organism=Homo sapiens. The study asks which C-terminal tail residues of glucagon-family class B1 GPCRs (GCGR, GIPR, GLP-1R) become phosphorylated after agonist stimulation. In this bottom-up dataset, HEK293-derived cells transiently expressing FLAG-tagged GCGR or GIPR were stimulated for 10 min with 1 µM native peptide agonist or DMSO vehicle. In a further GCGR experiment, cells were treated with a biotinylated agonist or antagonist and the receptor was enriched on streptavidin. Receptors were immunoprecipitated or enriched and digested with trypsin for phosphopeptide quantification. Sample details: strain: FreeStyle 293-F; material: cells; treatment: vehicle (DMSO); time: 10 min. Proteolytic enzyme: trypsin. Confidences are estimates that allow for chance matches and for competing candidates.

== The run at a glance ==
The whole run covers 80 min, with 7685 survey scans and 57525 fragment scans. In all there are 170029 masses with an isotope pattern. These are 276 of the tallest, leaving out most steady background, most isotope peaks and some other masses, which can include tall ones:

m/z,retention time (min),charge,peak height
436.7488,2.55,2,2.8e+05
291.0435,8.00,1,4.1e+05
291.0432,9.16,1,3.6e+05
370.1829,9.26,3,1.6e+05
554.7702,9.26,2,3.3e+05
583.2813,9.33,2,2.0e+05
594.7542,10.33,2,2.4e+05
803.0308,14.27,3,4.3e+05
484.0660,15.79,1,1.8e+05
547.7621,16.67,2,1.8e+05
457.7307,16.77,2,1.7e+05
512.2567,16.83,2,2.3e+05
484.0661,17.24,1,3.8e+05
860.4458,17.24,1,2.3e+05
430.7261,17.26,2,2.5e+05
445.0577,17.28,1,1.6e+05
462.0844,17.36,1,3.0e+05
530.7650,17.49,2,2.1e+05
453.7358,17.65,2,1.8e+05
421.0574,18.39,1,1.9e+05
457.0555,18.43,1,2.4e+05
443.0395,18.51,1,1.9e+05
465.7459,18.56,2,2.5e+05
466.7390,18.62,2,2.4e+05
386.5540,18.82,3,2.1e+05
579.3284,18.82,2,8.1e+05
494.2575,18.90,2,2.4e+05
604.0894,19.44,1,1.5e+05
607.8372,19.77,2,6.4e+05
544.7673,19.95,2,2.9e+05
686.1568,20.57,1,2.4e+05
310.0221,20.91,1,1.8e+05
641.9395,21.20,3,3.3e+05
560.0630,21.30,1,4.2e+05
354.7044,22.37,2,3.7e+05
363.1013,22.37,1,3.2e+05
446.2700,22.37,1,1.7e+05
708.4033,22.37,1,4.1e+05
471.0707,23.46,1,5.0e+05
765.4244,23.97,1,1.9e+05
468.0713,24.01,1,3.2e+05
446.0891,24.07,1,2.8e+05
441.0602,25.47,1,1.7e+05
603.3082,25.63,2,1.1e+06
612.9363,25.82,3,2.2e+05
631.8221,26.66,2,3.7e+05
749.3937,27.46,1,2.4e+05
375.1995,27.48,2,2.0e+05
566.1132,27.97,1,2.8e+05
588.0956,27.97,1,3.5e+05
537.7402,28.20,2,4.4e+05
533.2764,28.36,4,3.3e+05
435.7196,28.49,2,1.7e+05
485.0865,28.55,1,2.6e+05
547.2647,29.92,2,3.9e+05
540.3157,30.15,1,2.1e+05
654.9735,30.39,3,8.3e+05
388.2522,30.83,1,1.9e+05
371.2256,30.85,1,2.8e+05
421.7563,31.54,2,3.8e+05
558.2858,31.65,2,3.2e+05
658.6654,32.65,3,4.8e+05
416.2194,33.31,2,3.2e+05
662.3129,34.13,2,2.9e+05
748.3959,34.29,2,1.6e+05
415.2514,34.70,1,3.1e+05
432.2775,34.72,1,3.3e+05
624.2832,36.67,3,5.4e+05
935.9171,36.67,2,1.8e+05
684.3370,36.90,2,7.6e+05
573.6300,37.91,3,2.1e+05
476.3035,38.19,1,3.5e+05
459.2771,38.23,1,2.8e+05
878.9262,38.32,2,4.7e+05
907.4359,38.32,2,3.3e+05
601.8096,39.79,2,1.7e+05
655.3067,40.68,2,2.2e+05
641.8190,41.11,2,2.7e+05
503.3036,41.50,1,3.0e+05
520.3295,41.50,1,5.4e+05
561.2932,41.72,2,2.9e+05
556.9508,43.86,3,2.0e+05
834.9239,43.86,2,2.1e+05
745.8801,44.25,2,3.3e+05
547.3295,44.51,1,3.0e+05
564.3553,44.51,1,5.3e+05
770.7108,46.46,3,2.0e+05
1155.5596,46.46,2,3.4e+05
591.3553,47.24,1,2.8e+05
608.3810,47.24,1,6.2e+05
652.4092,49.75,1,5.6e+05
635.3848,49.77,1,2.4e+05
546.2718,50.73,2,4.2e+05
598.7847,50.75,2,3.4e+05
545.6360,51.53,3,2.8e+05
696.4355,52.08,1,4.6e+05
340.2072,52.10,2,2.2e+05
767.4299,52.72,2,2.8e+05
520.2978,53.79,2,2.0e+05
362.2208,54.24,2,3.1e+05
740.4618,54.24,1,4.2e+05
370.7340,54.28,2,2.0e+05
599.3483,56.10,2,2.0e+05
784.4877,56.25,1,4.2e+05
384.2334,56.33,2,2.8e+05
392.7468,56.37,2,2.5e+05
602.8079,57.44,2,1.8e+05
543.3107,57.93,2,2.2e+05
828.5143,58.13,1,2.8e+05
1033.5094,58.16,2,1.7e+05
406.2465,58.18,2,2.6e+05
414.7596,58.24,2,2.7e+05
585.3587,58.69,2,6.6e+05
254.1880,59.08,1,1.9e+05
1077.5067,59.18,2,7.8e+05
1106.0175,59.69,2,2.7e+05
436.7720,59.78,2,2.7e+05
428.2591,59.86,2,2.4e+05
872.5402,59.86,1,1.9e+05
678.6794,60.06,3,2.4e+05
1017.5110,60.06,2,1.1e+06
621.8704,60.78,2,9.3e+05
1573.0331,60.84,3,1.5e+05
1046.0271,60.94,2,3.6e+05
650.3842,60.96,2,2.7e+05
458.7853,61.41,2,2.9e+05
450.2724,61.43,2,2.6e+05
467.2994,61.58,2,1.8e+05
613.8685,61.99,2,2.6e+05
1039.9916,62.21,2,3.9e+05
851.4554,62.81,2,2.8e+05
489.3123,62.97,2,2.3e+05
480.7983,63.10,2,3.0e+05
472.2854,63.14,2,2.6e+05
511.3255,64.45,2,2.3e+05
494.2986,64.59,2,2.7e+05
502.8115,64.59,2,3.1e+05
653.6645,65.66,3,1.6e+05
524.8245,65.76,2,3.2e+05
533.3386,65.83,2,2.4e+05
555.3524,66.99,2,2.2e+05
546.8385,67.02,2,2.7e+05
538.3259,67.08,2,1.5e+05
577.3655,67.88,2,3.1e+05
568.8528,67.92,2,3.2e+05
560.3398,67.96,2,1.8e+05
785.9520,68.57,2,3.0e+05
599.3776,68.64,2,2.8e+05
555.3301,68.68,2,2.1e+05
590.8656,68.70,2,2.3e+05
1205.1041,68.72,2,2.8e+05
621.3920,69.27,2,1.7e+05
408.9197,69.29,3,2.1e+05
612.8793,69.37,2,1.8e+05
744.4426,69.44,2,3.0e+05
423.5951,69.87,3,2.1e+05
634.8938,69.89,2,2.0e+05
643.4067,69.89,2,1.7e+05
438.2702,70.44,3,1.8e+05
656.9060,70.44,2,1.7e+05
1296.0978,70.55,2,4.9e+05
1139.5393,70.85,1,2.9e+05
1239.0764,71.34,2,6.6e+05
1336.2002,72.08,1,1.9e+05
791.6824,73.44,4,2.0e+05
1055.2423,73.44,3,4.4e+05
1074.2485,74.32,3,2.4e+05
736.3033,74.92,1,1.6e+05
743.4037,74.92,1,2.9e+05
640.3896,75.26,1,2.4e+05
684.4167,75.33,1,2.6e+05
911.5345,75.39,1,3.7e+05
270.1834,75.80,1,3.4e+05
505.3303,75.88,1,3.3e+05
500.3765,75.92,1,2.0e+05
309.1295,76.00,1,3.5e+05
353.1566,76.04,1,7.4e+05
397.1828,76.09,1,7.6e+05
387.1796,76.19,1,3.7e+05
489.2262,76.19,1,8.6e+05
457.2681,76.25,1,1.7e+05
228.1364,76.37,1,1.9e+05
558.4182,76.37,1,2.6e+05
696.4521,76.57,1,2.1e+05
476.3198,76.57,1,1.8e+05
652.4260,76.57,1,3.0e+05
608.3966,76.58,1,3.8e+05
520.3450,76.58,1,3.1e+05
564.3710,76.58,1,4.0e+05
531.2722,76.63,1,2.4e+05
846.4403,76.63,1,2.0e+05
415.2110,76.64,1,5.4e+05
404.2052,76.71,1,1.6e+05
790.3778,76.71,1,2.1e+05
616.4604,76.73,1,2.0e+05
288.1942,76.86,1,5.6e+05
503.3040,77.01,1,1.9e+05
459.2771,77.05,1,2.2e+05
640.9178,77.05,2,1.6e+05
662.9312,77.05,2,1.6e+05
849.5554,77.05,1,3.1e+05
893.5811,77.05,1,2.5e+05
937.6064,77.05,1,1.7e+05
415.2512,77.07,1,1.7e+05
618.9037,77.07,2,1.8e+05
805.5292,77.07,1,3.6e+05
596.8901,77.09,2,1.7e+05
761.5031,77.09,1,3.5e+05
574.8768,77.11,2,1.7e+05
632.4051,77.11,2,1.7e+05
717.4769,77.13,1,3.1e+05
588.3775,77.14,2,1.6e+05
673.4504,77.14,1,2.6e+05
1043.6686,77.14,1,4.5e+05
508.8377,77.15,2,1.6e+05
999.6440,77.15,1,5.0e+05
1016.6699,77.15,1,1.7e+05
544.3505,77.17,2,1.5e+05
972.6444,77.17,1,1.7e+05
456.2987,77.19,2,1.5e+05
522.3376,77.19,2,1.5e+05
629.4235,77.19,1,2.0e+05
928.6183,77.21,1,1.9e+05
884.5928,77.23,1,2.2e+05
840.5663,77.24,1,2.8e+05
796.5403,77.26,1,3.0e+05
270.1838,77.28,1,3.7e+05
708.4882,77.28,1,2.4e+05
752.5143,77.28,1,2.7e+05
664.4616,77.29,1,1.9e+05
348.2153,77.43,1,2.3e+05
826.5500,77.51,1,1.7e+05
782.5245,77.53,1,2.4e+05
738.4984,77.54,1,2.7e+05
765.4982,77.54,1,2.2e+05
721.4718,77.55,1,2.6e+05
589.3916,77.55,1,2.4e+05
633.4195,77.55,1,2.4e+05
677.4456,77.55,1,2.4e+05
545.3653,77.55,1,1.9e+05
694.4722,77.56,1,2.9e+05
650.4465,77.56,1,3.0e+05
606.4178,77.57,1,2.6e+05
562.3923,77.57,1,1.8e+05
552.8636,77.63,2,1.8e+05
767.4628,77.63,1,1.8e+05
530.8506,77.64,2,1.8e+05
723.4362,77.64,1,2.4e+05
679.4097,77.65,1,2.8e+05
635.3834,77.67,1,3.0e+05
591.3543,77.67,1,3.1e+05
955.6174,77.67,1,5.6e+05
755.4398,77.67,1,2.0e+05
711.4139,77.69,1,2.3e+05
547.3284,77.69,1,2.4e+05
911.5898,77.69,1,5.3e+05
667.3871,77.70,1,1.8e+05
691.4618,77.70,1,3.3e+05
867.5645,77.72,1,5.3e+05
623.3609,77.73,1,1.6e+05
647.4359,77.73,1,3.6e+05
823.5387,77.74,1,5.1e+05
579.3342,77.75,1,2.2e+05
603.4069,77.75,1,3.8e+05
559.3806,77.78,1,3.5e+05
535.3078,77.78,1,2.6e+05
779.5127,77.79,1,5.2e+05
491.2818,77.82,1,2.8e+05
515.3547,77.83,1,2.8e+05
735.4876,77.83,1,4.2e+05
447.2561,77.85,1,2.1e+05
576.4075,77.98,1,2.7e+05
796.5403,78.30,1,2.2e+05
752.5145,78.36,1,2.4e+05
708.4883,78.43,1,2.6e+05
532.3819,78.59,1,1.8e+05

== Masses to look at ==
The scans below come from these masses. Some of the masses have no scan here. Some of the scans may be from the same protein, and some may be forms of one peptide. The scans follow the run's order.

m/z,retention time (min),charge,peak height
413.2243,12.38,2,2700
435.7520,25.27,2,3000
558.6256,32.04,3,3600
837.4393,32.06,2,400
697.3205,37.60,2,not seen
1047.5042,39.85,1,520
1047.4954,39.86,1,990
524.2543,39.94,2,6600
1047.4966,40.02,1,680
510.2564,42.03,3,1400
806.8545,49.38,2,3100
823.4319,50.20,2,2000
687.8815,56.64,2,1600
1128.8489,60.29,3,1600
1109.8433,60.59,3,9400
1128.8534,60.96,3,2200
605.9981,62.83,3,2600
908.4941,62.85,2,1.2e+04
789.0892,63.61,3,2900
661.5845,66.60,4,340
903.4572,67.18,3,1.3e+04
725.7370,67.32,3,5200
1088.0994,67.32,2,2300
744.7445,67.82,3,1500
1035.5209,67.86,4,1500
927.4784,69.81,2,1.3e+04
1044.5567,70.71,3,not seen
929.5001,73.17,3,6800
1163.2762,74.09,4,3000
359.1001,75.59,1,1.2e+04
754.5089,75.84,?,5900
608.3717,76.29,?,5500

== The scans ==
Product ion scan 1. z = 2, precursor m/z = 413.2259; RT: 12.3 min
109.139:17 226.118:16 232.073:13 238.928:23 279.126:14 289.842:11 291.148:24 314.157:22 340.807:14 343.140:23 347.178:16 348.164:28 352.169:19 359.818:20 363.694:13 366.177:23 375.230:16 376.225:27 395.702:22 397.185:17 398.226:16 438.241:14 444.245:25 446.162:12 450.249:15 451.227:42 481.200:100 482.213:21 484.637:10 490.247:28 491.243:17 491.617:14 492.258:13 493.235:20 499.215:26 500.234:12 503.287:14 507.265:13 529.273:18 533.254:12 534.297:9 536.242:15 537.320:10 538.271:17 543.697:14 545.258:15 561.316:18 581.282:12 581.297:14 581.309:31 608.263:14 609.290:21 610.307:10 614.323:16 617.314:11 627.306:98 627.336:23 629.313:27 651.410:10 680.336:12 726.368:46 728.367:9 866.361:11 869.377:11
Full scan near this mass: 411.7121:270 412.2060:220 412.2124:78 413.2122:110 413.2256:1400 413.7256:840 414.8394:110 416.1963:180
Identified fragments:
- 490.25: y4
- 627.31: y5 +H
- 314.16: y5^2+
- 726.37: y6 +V
- 363.69: y6^2+
- 451.23: b4
- 226.12: b4^2+
- 609.29: y5-H2O
- 366.18: int HDL
- 481.20: int HDLD
Best candidate: VVHDLDK, high
From: Mitochondrial inner membrane protein OXA1L (OXA1L, Q15070)

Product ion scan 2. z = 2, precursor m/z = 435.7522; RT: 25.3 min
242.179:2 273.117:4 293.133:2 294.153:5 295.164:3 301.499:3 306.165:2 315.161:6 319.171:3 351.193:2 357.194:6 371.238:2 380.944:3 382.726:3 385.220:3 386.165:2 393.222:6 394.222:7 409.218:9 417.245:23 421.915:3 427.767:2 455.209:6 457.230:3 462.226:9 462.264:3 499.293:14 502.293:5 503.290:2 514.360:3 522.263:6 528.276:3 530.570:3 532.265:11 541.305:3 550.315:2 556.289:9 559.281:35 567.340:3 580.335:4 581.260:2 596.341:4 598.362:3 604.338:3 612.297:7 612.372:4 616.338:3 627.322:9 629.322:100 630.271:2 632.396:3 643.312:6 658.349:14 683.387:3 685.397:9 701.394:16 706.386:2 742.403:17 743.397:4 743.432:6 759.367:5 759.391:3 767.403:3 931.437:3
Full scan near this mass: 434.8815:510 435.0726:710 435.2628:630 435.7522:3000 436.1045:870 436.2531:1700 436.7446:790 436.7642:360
Identified fragments:
- 417.25: y3 +LER
- 532.27: y4 +D
- 629.32: y5 +P
- 315.16: y5^2+
- 742.40: y6 +L
- 242.18: b2 +KL
- 567.34: b5 +PDL
- 612.30: y5-NH3
- 306.17: y5-H2O^2+
- 550.32: b5-NH3
- 455.21: int PDLE
Best candidate: KLPDLER, very high
From: DNA mismatch repair protein Msh6 (MSH6, P52701) (or a close relative)

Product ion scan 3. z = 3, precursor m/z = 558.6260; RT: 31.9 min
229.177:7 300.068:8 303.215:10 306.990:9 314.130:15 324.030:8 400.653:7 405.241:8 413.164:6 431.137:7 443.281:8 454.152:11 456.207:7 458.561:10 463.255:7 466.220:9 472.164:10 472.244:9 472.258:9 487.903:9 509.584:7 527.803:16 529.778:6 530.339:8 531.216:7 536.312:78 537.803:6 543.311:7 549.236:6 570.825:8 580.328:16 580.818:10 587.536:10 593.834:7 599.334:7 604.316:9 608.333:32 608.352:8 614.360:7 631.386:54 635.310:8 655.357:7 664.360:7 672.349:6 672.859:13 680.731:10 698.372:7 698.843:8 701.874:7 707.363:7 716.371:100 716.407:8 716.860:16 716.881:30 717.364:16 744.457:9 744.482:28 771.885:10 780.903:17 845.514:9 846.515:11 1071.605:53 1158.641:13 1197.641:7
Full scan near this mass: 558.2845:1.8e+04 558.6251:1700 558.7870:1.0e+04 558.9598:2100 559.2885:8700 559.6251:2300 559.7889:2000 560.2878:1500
Identified fragments:
- 303.22: y2 +RK
- 530.34: y4 +NL
- 631.39: y5 +T
- 744.48: y6 +L
- 845.51: y7 +T
- 1071.61: y9 +PE
- 536.31: y9^2+
- 1158.64: y10 +S
- 608.33: y11^2+ +G
- 672.86: y12^2+ +E
- 716.37: y13^2+ +S
- 780.90: y14^2+ +E
- 614.36: y5-NH3
- 527.80: y9-NH3^2+
- 570.83: y10-H2O^2+
- 1197.64: y11-H2O
- 599.33: y11-H2O^2+
- 707.36: y13-H2O^2+
- 771.89: y14-H2O^2+
Best candidate: LESEGSPETLTNLRK, very high
From: Very-long-chain (3R)-3-hydroxyacyl-CoA dehydratase 3 (HACD3, Q9P035)

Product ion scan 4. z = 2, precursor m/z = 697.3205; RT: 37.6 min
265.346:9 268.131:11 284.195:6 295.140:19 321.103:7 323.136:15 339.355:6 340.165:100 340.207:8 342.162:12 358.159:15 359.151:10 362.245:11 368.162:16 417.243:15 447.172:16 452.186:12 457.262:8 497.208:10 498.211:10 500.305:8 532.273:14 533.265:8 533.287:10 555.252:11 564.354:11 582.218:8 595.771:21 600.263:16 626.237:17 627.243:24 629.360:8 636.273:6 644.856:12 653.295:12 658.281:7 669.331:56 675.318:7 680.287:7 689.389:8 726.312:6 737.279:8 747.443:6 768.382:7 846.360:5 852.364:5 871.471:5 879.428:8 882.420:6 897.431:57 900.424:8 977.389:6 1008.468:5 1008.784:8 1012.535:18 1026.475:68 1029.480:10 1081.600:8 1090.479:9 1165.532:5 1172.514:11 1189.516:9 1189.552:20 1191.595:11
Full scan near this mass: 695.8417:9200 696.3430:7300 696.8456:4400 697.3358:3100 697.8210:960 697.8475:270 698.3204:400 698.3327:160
Identified fragments:
- 417.24: y3 +LER
- 532.27: y4 +D
- 669.33: y5 +H
- 897.43: y7 +EV
- 1026.48: y8 +E
- 1189.55: y9 +Y
- 368.16: b2 +(cam)-FY
- 497.21: b3 +E
- 626.24: b4 +E
- 977.39: b7 +VHD
- 1090.48: b8 +L
- 879.43: y7-H2O
- 1008.47: y8-H2O
- 1172.51: y9-NH3
- 340.17: a2
- 358.16: int EEV
Best candidate: (cam)-FYEEVHDLER, high
From: Nucleosome assembly protein 1-like 1 (NAP1L1, P55209) (or a close relative)

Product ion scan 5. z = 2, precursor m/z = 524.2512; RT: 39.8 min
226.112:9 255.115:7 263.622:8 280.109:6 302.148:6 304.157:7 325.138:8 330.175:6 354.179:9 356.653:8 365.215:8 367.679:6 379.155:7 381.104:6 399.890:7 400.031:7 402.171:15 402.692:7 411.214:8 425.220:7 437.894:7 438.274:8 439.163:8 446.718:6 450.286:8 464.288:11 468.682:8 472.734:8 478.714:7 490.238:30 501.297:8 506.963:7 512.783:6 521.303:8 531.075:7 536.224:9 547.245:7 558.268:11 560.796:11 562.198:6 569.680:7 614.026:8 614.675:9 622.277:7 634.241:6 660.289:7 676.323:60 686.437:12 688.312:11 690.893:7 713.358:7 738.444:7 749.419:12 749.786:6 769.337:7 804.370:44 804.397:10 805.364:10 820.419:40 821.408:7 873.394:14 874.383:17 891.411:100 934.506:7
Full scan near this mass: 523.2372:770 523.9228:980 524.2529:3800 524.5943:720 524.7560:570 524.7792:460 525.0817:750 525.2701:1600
Identified fragments:
- 304.16: y2 +ER
- 490.24: y3 +W
- 676.32: y4 +W
- 804.37: y5 +Q
- 402.69: y5^2+
- 891.41: y6 +S
- 558.27: b4
- 873.39: b6 +WE
- 874.38: y6-NH3
- 354.18: b3-H2O
Best candidate: (cam)-VSQWWER, high
From: Very-long-chain (3R)-3-hydroxyacyl-CoA dehydratase 3 (HACD3, Q9P035)

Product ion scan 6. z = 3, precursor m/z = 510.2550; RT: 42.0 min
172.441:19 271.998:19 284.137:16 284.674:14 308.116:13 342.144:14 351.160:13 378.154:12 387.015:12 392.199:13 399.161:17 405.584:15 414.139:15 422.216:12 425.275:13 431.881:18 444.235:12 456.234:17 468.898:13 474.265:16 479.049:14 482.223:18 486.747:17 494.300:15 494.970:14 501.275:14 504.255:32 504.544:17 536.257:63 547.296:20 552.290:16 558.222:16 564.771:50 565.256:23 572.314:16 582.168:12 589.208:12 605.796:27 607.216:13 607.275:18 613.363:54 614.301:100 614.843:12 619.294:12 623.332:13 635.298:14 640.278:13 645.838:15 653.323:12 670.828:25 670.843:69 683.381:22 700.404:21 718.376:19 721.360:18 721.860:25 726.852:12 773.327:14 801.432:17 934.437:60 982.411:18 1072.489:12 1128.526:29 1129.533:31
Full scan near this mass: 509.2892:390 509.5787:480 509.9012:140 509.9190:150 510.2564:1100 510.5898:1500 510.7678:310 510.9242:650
Identified fragments:
- 614.30: y16^2+
- 422.22: b10^2+
- 536.26: b14^2+
- 1128.53: b15 +G
- 564.77: b15^2+
- 284.14: b3-NH3
- 1129.53: b15 isotope
Best candidate: SGRGTGRGGGGGGGGGAPR isolated at M+1, low
From: Serine/arginine-rich splicing factor 1 (SRSF1, Q07955), if the peptide is right

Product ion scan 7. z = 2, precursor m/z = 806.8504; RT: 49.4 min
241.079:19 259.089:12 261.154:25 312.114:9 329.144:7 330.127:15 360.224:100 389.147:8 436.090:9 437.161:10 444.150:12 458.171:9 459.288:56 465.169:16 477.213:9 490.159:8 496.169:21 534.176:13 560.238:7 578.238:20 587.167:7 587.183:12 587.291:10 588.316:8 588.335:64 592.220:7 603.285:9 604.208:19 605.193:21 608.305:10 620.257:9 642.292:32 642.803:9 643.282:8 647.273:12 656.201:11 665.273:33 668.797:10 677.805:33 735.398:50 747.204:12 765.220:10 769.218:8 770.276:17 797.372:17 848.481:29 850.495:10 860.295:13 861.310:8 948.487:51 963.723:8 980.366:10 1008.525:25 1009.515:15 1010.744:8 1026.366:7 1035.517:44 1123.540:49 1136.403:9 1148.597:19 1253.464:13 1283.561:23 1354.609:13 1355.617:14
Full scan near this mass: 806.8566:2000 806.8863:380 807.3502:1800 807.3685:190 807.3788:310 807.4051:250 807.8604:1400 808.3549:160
Identified fragments:
- 261.15: y2 +NK
- 360.22: y3 +V
- 459.29: y4 +V
- 588.34: y5 +E
- 735.40: y6 +F
- 848.48: y7 +L
- 1008.53: y8 +C(cam)
- 1123.54: y9 +D
- 1283.56: y10 +C(cam)
- 642.29: y10^2+
- 1354.61: y11 +A
- 677.81: y11^2+
- 259.09: b2 +EE
- 330.13: b3 +A
- 490.16: b4 +C(cam)
- 605.19: b5 +D
- 765.22: b6 +C(cam)
- 1253.46: b10
- 668.80: y11-H2O^2+
- 241.08: b2-H2O
- 312.11: b3-H2O
- 587.18: b5-H2O
- 747.20: b6-H2O
- 860.30: b7-H2O
- 1136.40: b9-H2O
- 389.15: int DC(cam)L
- 436.09: int C(cam)DC(cam)
- 1355.62: y11 isotope
Best candidate: EEAC(cam)DC(cam)LFEVVNK, very high
From: Exportin-T (XPOT, O43592)

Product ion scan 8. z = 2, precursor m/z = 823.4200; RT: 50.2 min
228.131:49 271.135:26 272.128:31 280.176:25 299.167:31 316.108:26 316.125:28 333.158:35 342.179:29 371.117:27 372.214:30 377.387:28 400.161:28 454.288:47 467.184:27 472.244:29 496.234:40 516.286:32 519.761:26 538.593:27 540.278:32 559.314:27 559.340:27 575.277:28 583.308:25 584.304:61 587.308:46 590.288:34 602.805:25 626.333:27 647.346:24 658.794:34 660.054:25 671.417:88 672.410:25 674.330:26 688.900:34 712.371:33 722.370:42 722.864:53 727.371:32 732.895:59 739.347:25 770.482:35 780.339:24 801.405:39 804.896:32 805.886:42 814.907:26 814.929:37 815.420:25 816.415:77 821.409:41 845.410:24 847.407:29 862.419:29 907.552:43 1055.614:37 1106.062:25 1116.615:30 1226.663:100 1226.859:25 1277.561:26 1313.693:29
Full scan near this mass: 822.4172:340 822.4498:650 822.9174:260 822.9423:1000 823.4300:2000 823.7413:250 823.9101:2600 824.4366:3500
Identified fragments:
- 671.42: y6
- 770.48: y7 +V
- 907.55: y8 +H
- 1226.66: y11 +GDF
- 1313.69: y12 +S
- 333.16: b2 +(cam)-FQ
- 712.37: y13-H2O^2+
- 316.13: b2-NH3
- 727.37: b13-H2O^2+
- 814.91: parent-NH3^2+
- 400.16: int DFH
Best candidate: (cam)-FQSGDFHVINGVLR, very low
From: Exportin-2 (CSE1L, P55060), if the peptide is right

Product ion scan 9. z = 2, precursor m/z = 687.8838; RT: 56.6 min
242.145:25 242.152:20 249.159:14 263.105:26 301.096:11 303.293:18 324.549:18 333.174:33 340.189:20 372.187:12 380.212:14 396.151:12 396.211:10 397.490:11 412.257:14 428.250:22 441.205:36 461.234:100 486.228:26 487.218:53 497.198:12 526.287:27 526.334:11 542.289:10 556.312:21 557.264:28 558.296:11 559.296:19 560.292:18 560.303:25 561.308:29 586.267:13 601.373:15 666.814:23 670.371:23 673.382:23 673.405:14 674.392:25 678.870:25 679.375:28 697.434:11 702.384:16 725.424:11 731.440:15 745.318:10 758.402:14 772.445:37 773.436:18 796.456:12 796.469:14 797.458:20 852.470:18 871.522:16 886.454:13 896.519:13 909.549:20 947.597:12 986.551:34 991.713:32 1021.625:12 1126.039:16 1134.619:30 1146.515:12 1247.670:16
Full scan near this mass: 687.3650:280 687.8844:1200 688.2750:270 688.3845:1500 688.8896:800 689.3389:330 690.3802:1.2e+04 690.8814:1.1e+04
Identified fragments:
- 333.17: y3 +ADK
- 461.23: y4 +Q
- 560.30: y5 +V
- 673.38: y6 +I
- 772.45: y7 +V
- 871.52: y8 +V
- 986.55: y9 +D
- 242.15: b2 +QL
- 702.38: b6
- 542.29: y5-H2O
- 372.19: b3-NH3
- 486.23: b4-H2O
- 487.22: b4-NH3
- 797.46: b7-H2O
- 896.52: b8-H2O
- 678.87: parent-H2O^2+
- 679.38: parent-NH3^2+
- 412.26: int IVQA
Best candidate: QLFDVVIVQADK, very high
From: 5'-nucleotidase domain-containing protein 2 (NT5DC2, Q9H857)

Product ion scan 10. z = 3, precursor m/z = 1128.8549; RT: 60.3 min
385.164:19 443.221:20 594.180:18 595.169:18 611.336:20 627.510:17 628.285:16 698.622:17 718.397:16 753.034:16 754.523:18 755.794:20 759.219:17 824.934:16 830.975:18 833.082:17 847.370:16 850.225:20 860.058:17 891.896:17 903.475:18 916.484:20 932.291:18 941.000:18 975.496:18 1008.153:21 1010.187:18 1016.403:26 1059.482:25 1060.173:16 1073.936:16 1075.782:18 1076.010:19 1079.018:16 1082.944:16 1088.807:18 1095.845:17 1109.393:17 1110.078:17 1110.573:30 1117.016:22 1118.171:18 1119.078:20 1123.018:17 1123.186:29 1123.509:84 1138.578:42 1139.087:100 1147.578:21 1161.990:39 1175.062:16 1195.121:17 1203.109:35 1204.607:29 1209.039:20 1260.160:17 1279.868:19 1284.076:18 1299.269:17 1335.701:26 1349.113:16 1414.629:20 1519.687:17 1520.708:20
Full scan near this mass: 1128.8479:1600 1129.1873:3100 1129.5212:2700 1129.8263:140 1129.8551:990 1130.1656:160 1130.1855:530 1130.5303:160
Identified fragments:
- 611.34: y13^2+
- 1335.70: y15 +GG
- 1110.08: y22^2+
- 1138.58: y23^2+ +G
- 1109.39: b9
- 1519.69: b29^2+
- 1204.61: y13-NH3
- 850.23: b7-H2O
- 1073.94: b19-NH3^2+
- 1123.19: parent-NH3^3+
- 1110.57: y22^2+ isotope
- 1139.09: y23^2+ isotope
Best candidate: ESESC(cam)DC(cam)LQGFQLTH(cam)SLGGGTGSGMGTLLISK, very low; or ESESC(cam)DC(cam)LQGFQLTHSLGGGTGSGM(cam)GTLLISK, very low; or (cam)-ESESC(cam)DC(cam)LQGFQLTHSLGGGTGSGMGTLLISK, very low
From: Tubulin beta-2B chain (TUBB2B, Q9BVA1) (or a close relative), if the peptide is right

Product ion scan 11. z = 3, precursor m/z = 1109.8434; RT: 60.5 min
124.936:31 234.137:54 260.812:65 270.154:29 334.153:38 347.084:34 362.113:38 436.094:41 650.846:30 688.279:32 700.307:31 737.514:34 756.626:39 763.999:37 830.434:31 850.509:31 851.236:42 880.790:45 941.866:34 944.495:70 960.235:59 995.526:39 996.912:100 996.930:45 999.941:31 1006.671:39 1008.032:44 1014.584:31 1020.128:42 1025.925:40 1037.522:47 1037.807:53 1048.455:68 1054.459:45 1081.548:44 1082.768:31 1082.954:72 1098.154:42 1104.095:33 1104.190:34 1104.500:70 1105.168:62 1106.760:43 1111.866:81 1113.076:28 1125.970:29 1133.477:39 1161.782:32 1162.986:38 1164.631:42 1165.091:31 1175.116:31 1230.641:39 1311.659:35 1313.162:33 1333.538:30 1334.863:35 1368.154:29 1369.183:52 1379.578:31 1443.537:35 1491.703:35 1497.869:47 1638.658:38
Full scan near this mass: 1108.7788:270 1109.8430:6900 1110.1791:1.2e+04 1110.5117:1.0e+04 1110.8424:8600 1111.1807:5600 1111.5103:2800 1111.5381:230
Identified fragments:
- 1164.63: y12
- 1008.03: y21^2+
- 1081.55: y22^2+ +F
- 1230.64: y25^2+ +LQG
- 1368.15: y27^2+ +DC(cam)
- 1491.70: y29^2+ +SC(cam)
- 996.93: b17^2+
- 1165.09: y24-H2O^2+
- 1638.66: b14-NH3
- 1104.19: parent-NH3^3+
Best candidate: ESESC(cam)DC(cam)LQGFQLTHSLGGGTGSGMGTLLISK, low
From: Tubulin beta-2B chain (TUBB2B, Q9BVA1) (or a close relative), if the peptide is right

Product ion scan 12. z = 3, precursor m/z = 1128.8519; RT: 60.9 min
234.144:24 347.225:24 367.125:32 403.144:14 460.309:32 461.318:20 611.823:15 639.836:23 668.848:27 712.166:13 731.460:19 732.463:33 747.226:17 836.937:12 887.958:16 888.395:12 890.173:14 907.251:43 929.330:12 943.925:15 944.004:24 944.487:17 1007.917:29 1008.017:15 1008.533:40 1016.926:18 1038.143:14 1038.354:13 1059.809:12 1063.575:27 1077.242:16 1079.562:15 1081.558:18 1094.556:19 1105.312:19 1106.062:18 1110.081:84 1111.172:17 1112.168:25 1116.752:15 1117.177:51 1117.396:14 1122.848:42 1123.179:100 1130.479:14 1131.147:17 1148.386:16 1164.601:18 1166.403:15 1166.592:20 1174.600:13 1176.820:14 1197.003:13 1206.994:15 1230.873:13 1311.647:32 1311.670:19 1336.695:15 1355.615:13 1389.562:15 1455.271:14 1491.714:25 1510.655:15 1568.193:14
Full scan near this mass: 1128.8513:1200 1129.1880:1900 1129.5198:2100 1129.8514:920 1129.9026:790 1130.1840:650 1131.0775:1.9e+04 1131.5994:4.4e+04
Identified fragments:
- 234.14: y2 +SK
- 347.23: y3 +I
- 460.31: y4 +L
- 731.46: y7 +GTL
- 1063.58: y11
- 1164.60: y12 +T
- 639.84: y14^2+ +GG
- 836.94: y18^2+
- 944.00: y20^2+ +LT
- 1008.02: y21^2+ +Q
- 1081.56: y22^2+ +F
- 1110.08: y23^2+ +G
- 1491.71: y29^2+
- 403.14: b3 +(cam)-ESE
- 1038.35: b8
- 1166.40: b9 +Q
- 747.23: b6-H2O
- 907.25: b7-H2O
- 1148.39: b9-H2O
- 1016.93: b17-NH3^2+
- 1510.66: b29-H2O^2+
- 1122.85: parent-H2O^3+
- 1123.18: parent-NH3^3+
Best candidate: (cam)-ESESC(cam)DC(cam)LQGFQLTHSLGGGTGSGMGTLLISK, very low
From: Tubulin beta-2B chain (TUBB2B, Q9BVA1) (or a close relative), if the peptide is right

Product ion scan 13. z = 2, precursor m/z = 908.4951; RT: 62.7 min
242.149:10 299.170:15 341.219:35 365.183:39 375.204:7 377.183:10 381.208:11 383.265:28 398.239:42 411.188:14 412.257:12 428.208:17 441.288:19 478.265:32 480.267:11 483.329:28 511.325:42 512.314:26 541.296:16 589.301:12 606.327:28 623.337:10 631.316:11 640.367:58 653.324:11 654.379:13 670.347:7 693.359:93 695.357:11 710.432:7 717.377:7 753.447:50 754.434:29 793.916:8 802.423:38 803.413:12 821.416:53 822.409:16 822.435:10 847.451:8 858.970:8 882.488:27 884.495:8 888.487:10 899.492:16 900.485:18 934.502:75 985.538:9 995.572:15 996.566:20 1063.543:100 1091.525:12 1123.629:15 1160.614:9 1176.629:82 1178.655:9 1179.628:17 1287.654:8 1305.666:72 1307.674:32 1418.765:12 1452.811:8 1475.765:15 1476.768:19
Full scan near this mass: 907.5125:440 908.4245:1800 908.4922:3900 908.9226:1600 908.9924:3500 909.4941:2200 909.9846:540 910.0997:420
Identified fragments:
- 365.18: y3 +SMK
- 478.27: y4 +L
- 606.33: y5 +Q
- 693.36: y6 +S
- 821.42: y7 +Q
- 934.50: y8 +L
- 1063.54: y9 +E
- 1176.63: y10 +I
- 1305.67: y11 +E
- 1418.77: y12 +L
- 1475.77: y13 +G
- 802.42: y14^2+ +Q
- 858.97: y15^2+ +L
- 341.22: b3 +VLQ
- 398.24: b4 +G
- 511.33: b5 +L
- 640.37: b6 +E
- 753.45: b7 +I
- 882.49: b8 +E
- 995.57: b9 +L
- 1123.63: b10 +Q
- 589.30: y5-NH3
- 803.41: y7-H2O
- 1287.65: y11-H2O
- 793.92: y14-NH3^2+
- 381.21: b4-NH3
- 623.34: b6-NH3
- 483.33: a5
- 899.49: parent-H2O^2+
- 242.15: int LQ
- 299.17: int LQG
- 412.26: int LQGL
- 1476.77: y13 isotope
Best candidate: VLQGLEIELQSQLSMK, very high
From: Keratin, type I cytoskeletal 16 (KRT16, P08779) (or a close relative), a common contaminant

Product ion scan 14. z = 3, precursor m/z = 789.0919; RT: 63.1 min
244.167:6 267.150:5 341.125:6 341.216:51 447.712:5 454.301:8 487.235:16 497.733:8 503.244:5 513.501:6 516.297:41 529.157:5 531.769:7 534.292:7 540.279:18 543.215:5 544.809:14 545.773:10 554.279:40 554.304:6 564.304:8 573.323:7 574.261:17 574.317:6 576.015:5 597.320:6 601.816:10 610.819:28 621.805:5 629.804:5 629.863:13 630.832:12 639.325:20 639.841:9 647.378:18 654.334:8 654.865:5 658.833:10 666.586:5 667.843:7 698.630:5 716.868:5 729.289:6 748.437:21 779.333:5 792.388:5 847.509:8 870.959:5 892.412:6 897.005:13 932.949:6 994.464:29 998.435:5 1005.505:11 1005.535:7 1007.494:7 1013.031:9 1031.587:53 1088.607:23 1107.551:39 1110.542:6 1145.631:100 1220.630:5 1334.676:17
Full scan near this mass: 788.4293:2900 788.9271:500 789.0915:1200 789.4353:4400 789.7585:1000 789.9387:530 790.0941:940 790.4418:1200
Identified fragments: none
Best candidate: unassigned

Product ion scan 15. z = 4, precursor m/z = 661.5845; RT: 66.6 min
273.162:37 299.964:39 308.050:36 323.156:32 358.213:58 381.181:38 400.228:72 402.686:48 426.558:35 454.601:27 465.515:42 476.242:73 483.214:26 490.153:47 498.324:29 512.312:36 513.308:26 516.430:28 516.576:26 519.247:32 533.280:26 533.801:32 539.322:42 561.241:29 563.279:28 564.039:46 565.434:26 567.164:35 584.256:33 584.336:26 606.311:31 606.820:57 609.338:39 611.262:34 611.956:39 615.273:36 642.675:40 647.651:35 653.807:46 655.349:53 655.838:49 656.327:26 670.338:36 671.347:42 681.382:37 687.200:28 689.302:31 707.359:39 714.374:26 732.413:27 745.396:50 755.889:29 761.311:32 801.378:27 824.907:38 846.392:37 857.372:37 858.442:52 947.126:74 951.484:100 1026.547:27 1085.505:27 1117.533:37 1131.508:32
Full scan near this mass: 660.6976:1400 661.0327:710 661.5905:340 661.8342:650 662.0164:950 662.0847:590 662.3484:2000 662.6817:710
Identified fragments:
- 714.37: y5
- 801.38: y6 +S
- 707.36: y12^2+
- 358.21: b3 +MII
- 1117.53: b9
Best candidate: MIIC(cam)LEEEVLPFIPSASEH(cam)MLK, very low; or MIIC(cam)LEEEVLPFIPSASEHM(cam)LK, very low
From: Exportin-T (XPOT, O43592), if the peptide is right

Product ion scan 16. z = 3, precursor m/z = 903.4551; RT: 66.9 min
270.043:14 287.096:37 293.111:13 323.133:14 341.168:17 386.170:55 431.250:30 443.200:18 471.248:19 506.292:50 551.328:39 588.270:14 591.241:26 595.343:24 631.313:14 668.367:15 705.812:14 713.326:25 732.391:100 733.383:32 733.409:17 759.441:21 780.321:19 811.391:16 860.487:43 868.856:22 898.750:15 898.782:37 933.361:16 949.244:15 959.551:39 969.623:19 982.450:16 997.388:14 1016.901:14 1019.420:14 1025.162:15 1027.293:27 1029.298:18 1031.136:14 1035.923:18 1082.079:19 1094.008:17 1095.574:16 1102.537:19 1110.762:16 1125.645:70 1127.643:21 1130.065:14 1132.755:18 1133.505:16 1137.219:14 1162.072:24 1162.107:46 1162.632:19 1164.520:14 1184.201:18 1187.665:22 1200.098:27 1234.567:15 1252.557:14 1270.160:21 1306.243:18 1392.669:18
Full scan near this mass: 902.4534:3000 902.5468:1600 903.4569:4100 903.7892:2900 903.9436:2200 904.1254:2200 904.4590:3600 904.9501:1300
Identified fragments:
- 506.29: y4
- 732.39: y6 +PE
- 860.49: y7 +K
- 959.55: y8 +V
- 1187.67: y10 +DL
- 1162.11: y18^2+
- 287.10: b3 +GDN
- 386.17: b4 +V
- 1019.42: b8
- 1200.10: b20^2+
Best candidate: GDNVYEFH(cam)LEFLDLVKPEPVYK, very low; or GDNVYE(cam)FHLEFLDLVKPEPVYK, very low
From: Very-long-chain (3R)-3-hydroxyacyl-CoA dehydratase 3 (HACD3, Q9P035), if the peptide is right

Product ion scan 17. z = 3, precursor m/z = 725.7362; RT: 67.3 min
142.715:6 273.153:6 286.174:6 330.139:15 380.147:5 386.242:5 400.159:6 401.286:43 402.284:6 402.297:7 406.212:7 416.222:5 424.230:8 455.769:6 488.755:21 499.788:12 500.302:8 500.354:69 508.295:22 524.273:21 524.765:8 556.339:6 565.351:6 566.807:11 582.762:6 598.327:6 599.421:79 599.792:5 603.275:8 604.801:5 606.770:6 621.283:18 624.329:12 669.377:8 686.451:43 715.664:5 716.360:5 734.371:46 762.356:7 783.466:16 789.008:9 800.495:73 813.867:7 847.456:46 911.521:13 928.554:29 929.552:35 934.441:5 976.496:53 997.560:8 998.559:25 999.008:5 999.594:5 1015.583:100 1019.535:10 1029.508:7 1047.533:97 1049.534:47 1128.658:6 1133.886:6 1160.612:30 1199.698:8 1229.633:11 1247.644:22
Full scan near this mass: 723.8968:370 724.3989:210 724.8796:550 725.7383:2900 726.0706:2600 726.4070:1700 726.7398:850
Identified fragments:
- 401.29: y3 +IIR
- 500.35: y4 +V
- 599.42: y5 +V
- 686.45: y6 +S
- 800.50: y7 +N
- 928.55: y8 +Q
- 1015.58: y9 +S
- 508.30: y9^2+
- 1128.66: y10 +I
- 1199.70: y11 +A
- 621.28: b5
- 734.37: b6 +I
- 847.46: b7 +L
- 424.23: b7^2+
- 976.50: b8 +E
- 488.76: b8^2+
- 1047.53: b9 +A
- 524.27: b9^2+
- 1160.61: b10 +I
- 1247.64: b11 +S
- 624.33: b11^2+
- 783.47: y7-NH3
- 911.52: y8-NH3
- 455.77: y8-H2O^2+
- 997.56: y9-H2O
- 998.56: y9-NH3
- 499.79: y9-NH3^2+
- 603.28: b5-H2O
- 716.36: b6-H2O
- 1029.51: b9-H2O
- 1229.63: b11-H2O
- 1019.54: a9
- 286.17: int SVV
- 330.14: int SQN
Best candidate: KFESEILEAISQNSVVIIR, very high
From: ATP-dependent RNA helicase A (DHX9, Q08211)

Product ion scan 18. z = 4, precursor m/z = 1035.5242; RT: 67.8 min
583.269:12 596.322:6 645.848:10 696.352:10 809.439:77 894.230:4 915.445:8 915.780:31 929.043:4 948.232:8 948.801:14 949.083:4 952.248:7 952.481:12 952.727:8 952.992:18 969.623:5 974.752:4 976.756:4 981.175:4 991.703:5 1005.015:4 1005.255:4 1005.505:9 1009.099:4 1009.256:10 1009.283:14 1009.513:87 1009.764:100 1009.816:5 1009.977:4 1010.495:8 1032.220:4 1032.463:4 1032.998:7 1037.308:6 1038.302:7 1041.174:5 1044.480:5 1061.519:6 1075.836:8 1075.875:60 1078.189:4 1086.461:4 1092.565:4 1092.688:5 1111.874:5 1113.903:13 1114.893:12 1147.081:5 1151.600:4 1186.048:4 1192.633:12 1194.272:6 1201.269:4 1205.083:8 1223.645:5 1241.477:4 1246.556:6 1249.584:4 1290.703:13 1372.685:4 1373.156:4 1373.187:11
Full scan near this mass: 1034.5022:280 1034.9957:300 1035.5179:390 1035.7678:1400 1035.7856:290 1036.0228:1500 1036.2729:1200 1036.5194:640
Identified fragments:
- 583.27: b5
- 696.35: b6 +L
- 809.44: b7 +L
- 1092.57: b9 +PW
- 1290.70: b11 +VV
Best candidate: LDPQELLPWVVPNNQGIAQEEALHLIDEM(cam)DLNGDKK, very low; or LDPQELLPWVVPNNQGIAQEEALH(cam)LIDEMDLNGDKK, very low
From: Reticulocalbin-2 (RCN2, Q14257), if the peptide is right

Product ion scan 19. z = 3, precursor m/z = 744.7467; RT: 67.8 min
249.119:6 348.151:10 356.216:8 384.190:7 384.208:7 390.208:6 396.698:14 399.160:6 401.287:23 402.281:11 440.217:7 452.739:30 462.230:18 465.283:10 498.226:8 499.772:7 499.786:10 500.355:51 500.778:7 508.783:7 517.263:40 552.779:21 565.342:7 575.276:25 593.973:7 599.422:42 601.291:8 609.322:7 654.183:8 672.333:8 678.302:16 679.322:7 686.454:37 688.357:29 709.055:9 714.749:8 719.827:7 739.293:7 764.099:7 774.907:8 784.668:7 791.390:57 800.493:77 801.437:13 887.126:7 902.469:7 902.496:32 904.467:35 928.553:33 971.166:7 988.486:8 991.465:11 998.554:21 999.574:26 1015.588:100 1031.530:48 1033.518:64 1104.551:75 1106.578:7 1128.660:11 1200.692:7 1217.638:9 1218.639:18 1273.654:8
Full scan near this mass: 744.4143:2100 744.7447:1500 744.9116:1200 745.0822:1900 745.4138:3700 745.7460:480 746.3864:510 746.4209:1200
Identified fragments:
- 401.29: y3 +IIR
- 500.36: y4 +V
- 599.42: y5 +V
- 686.45: y6 +S
- 800.49: y7 +N
- 928.55: y8 +Q
- 1015.59: y9 +S
- 1128.66: y10 +I
- 462.23: b3 +(cam)-KFE
- 678.30: b5 +SE
- 791.39: b6 +I
- 904.47: b7 +L
- 452.74: b7^2+
- 1033.52: b8 +E
- 517.26: b8^2+
- 1104.55: b9 +A
- 552.78: b9^2+
- 1217.64: b10 +I
- 609.32: b10^2+
- 998.55: y9-NH3
- 499.79: y9-NH3^2+
- 356.22: int EIL
Best candidate: (cam)-KFESEILEAISQNSVVIIR, very low; or KFE(cam)SEILEAISQNSVVIIR, very low; or K(cam)FESEILEAISQNSVVIIR, very low
From: ATP-dependent RNA helicase A (DHX9, Q08211), if the peptide is right

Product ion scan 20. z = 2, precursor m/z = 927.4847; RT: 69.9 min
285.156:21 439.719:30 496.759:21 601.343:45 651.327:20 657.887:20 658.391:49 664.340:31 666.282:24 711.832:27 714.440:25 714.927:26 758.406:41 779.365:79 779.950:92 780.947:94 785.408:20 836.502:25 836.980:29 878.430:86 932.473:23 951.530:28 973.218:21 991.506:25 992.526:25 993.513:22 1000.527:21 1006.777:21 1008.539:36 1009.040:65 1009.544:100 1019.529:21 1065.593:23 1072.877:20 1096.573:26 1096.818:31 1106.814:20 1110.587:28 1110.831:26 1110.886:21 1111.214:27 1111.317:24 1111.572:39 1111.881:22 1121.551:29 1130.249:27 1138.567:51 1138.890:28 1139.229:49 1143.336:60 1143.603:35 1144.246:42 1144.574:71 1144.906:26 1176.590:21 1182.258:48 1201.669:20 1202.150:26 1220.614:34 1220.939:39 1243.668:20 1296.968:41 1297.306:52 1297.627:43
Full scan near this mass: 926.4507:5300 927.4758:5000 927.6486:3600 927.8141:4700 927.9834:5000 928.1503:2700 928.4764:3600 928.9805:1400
Identified fragments: none
Best candidate: no peptide assigned

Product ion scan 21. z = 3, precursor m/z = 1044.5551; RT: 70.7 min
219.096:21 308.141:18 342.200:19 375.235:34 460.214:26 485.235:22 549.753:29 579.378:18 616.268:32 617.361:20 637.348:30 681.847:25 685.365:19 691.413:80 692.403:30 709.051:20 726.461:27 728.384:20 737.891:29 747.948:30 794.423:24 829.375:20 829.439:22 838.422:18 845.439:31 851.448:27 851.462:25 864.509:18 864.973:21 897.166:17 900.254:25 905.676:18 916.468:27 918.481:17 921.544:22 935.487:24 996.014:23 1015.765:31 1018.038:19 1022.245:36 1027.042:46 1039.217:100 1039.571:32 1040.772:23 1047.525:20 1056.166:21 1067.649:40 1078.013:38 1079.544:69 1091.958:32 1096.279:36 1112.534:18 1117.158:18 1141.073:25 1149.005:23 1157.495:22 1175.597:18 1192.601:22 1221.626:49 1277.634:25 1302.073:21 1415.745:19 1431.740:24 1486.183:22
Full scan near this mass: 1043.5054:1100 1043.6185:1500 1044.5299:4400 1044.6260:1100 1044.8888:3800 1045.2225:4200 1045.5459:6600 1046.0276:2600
Identified fragments:
- 375.24: y3 +SLR
- 617.36: y5 +EI
- 845.44: y7 +NN
- 916.47: y8 +A
- 1079.54: y9 +Y
- 1431.74: y13
- 691.41: b6
- 1027.04: b19^2+
- 1175.60: y10-NH3
- 728.38: b13-H2O^2+
- 1018.04: b19-H2O^2+
- 1192.60: b22-NH3^2+
- 342.20: int DLL
Best candidate: LVHDLLPPEVC(cam)SLLNPAAIYANNEISLR, high
From: a variant or close relative of 5'-nucleotidase domain-containing protein 2 (NT5DC2, Q9H857)

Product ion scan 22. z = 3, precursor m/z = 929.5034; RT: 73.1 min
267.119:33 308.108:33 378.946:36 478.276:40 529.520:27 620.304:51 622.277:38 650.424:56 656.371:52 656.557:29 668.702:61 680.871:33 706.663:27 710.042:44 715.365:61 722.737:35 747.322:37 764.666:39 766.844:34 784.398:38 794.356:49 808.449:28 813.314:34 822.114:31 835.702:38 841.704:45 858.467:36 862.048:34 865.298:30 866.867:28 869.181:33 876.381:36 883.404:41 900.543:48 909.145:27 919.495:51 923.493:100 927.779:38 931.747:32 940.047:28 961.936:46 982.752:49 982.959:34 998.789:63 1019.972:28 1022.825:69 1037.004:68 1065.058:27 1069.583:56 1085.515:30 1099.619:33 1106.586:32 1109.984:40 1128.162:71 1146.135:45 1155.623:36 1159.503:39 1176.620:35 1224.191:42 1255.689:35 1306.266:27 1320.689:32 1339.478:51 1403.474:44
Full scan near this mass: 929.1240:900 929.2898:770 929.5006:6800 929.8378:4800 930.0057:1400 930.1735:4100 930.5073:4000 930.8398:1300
Identified fragments:
- 478.28: y4
- 1176.62: y10
- 656.37: b11^2+
- 1320.69: b23^2+
- 1146.14: b20-H2O^2+
- 923.49: parent-H2O^3+
Best candidate: SEVTELRRVLQGLEIELQSQLSMK, low
From: Keratin, type I cytoskeletal 16 (KRT16, P08779) (or a close relative), a common contaminant, if the peptide is right

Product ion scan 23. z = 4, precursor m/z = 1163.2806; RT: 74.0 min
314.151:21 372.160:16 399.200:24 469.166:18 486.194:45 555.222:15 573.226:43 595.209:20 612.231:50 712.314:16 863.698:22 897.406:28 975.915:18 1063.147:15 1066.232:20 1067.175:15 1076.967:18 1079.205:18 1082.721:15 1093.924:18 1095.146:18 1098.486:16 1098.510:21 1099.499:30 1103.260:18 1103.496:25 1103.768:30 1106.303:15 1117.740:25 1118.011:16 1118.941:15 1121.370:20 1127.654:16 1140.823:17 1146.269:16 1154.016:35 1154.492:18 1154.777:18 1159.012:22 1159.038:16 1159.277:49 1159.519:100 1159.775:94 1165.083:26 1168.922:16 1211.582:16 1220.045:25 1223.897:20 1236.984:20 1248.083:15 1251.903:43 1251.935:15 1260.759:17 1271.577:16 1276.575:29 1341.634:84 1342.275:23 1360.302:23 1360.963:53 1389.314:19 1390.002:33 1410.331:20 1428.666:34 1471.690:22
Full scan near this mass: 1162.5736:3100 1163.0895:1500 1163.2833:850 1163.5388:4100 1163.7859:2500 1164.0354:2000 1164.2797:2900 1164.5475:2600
Identified fragments:
- 399.20: y3 +HDK
- 1098.51: y9
- 1211.58: y10 +I
- 1251.90: y31^3+
- 486.19: b4
- 573.23: b5 +S
- 897.41: b9
- 1154.02: y19-H2O^2+
- 469.17: b4-NH3
- 555.22: b5-H2O
- 612.23: b6-H2O
- 1159.04: parent-NH3^4+
Best candidate: (cam)-ANQDSGPGLSLEEFIAFEHPEEVDYMTEFVIQEALEEHDK, very low
From: Reticulocalbin-2 (RCN2, Q14257), if the peptide is right

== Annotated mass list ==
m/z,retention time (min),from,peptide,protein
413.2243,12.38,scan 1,VVHDLDK,OXA1L
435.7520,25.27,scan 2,KLPDLER,MSH6 (or a close relative)
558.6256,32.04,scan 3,LESEGSPETLTNLRK,HACD3
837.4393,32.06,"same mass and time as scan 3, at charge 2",LESEGSPETLTNLRK,HACD3
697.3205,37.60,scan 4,(cam)-FYEEVHDLER,NAP1L1 (or a close relative)
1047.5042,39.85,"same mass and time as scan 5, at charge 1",(cam)-VSQWWER,HACD3
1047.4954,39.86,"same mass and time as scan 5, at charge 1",(cam)-VSQWWER,HACD3
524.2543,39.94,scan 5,(cam)-VSQWWER,HACD3
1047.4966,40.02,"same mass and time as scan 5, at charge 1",(cam)-VSQWWER,HACD3
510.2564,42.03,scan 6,SGRGTGRGGGGGGGGGAPR isolated at M+1 (uncertain),"SRSF1, if the peptide is right"
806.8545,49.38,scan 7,EEAC(cam)DC(cam)LFEVVNK,XPOT
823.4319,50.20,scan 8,(cam)-FQSGDFHVINGVLR (only a guess),"CSE1L, if the peptide is right"
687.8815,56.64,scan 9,QLFDVVIVQADK,NT5DC2
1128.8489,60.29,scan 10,ESESC(cam)DC(cam)LQGFQLTH(cam)SLGGGTGSGMGTLLISK (only a guess),"TUBB2B (or a close relative), if the peptide is right"
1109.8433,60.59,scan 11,ESESC(cam)DC(cam)LQGFQLTHSLGGGTGSGMGTLLISK (uncertain),"TUBB2B (or a close relative), if the peptide is right"
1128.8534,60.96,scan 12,(cam)-ESESC(cam)DC(cam)LQGFQLTHSLGGGTGSGMGTLLISK (only a guess),"TUBB2B (or a close relative), if the peptide is right"
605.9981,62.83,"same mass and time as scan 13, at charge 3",VLQGLEIELQSQLSMK,"KRT16 (or a close relative), a contaminant"
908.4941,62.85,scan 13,VLQGLEIELQSQLSMK,"KRT16 (or a close relative), a contaminant"
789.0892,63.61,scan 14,unlabelled,-
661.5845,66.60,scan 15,MIIC(cam)LEEEVLPFIPSASEH(cam)MLK (only a guess),"XPOT, if the peptide is right"
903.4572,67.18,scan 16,GDNVYEFH(cam)LEFLDLVKPEPVYK (only a guess),"HACD3, if the peptide is right"
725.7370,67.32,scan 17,KFESEILEAISQNSVVIIR,DHX9
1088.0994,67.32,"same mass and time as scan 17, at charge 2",KFESEILEAISQNSVVIIR,DHX9
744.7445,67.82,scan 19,(cam)-KFESEILEAISQNSVVIIR (only a guess),"DHX9, if the peptide is right"
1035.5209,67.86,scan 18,LDPQELLPWVVPNNQGIAQEEALHLIDEM(cam)DLNGDKK (only a guess),"RCN2, if the peptide is right"
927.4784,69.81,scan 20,unlabelled,-
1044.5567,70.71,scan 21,LVHDLLPPEVC(cam)SLLNPAAIYANNEISLR,a variant or close relative of NT5DC2
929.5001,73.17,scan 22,SEVTELRRVLQGLEIELQSQLSMK (uncertain),"KRT16 (or a close relative), a contaminant, if the peptide is right"
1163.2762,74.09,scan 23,(cam)-ANQDSGPGLSLEEFIAFEHPEEVDYMTEFVIQEALEEHDK (only a guess),"RCN2, if the peptide is right"
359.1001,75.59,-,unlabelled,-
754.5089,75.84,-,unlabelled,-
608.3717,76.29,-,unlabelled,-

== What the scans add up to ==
- Scans 3 and 5: 2 peptides of Very-long-chain (3R)-3-hydroxyacyl-CoA dehydratase 3 (HACD3, Q9P035). These scans cover residues 86-92 and 133-147 of its 362 residues. Scan 16 may belong here too.
- Scans 9 and 21: 2 peptides of 5'-nucleotidase domain-containing protein 2 (NT5DC2, Q9H857) or of its close relatives.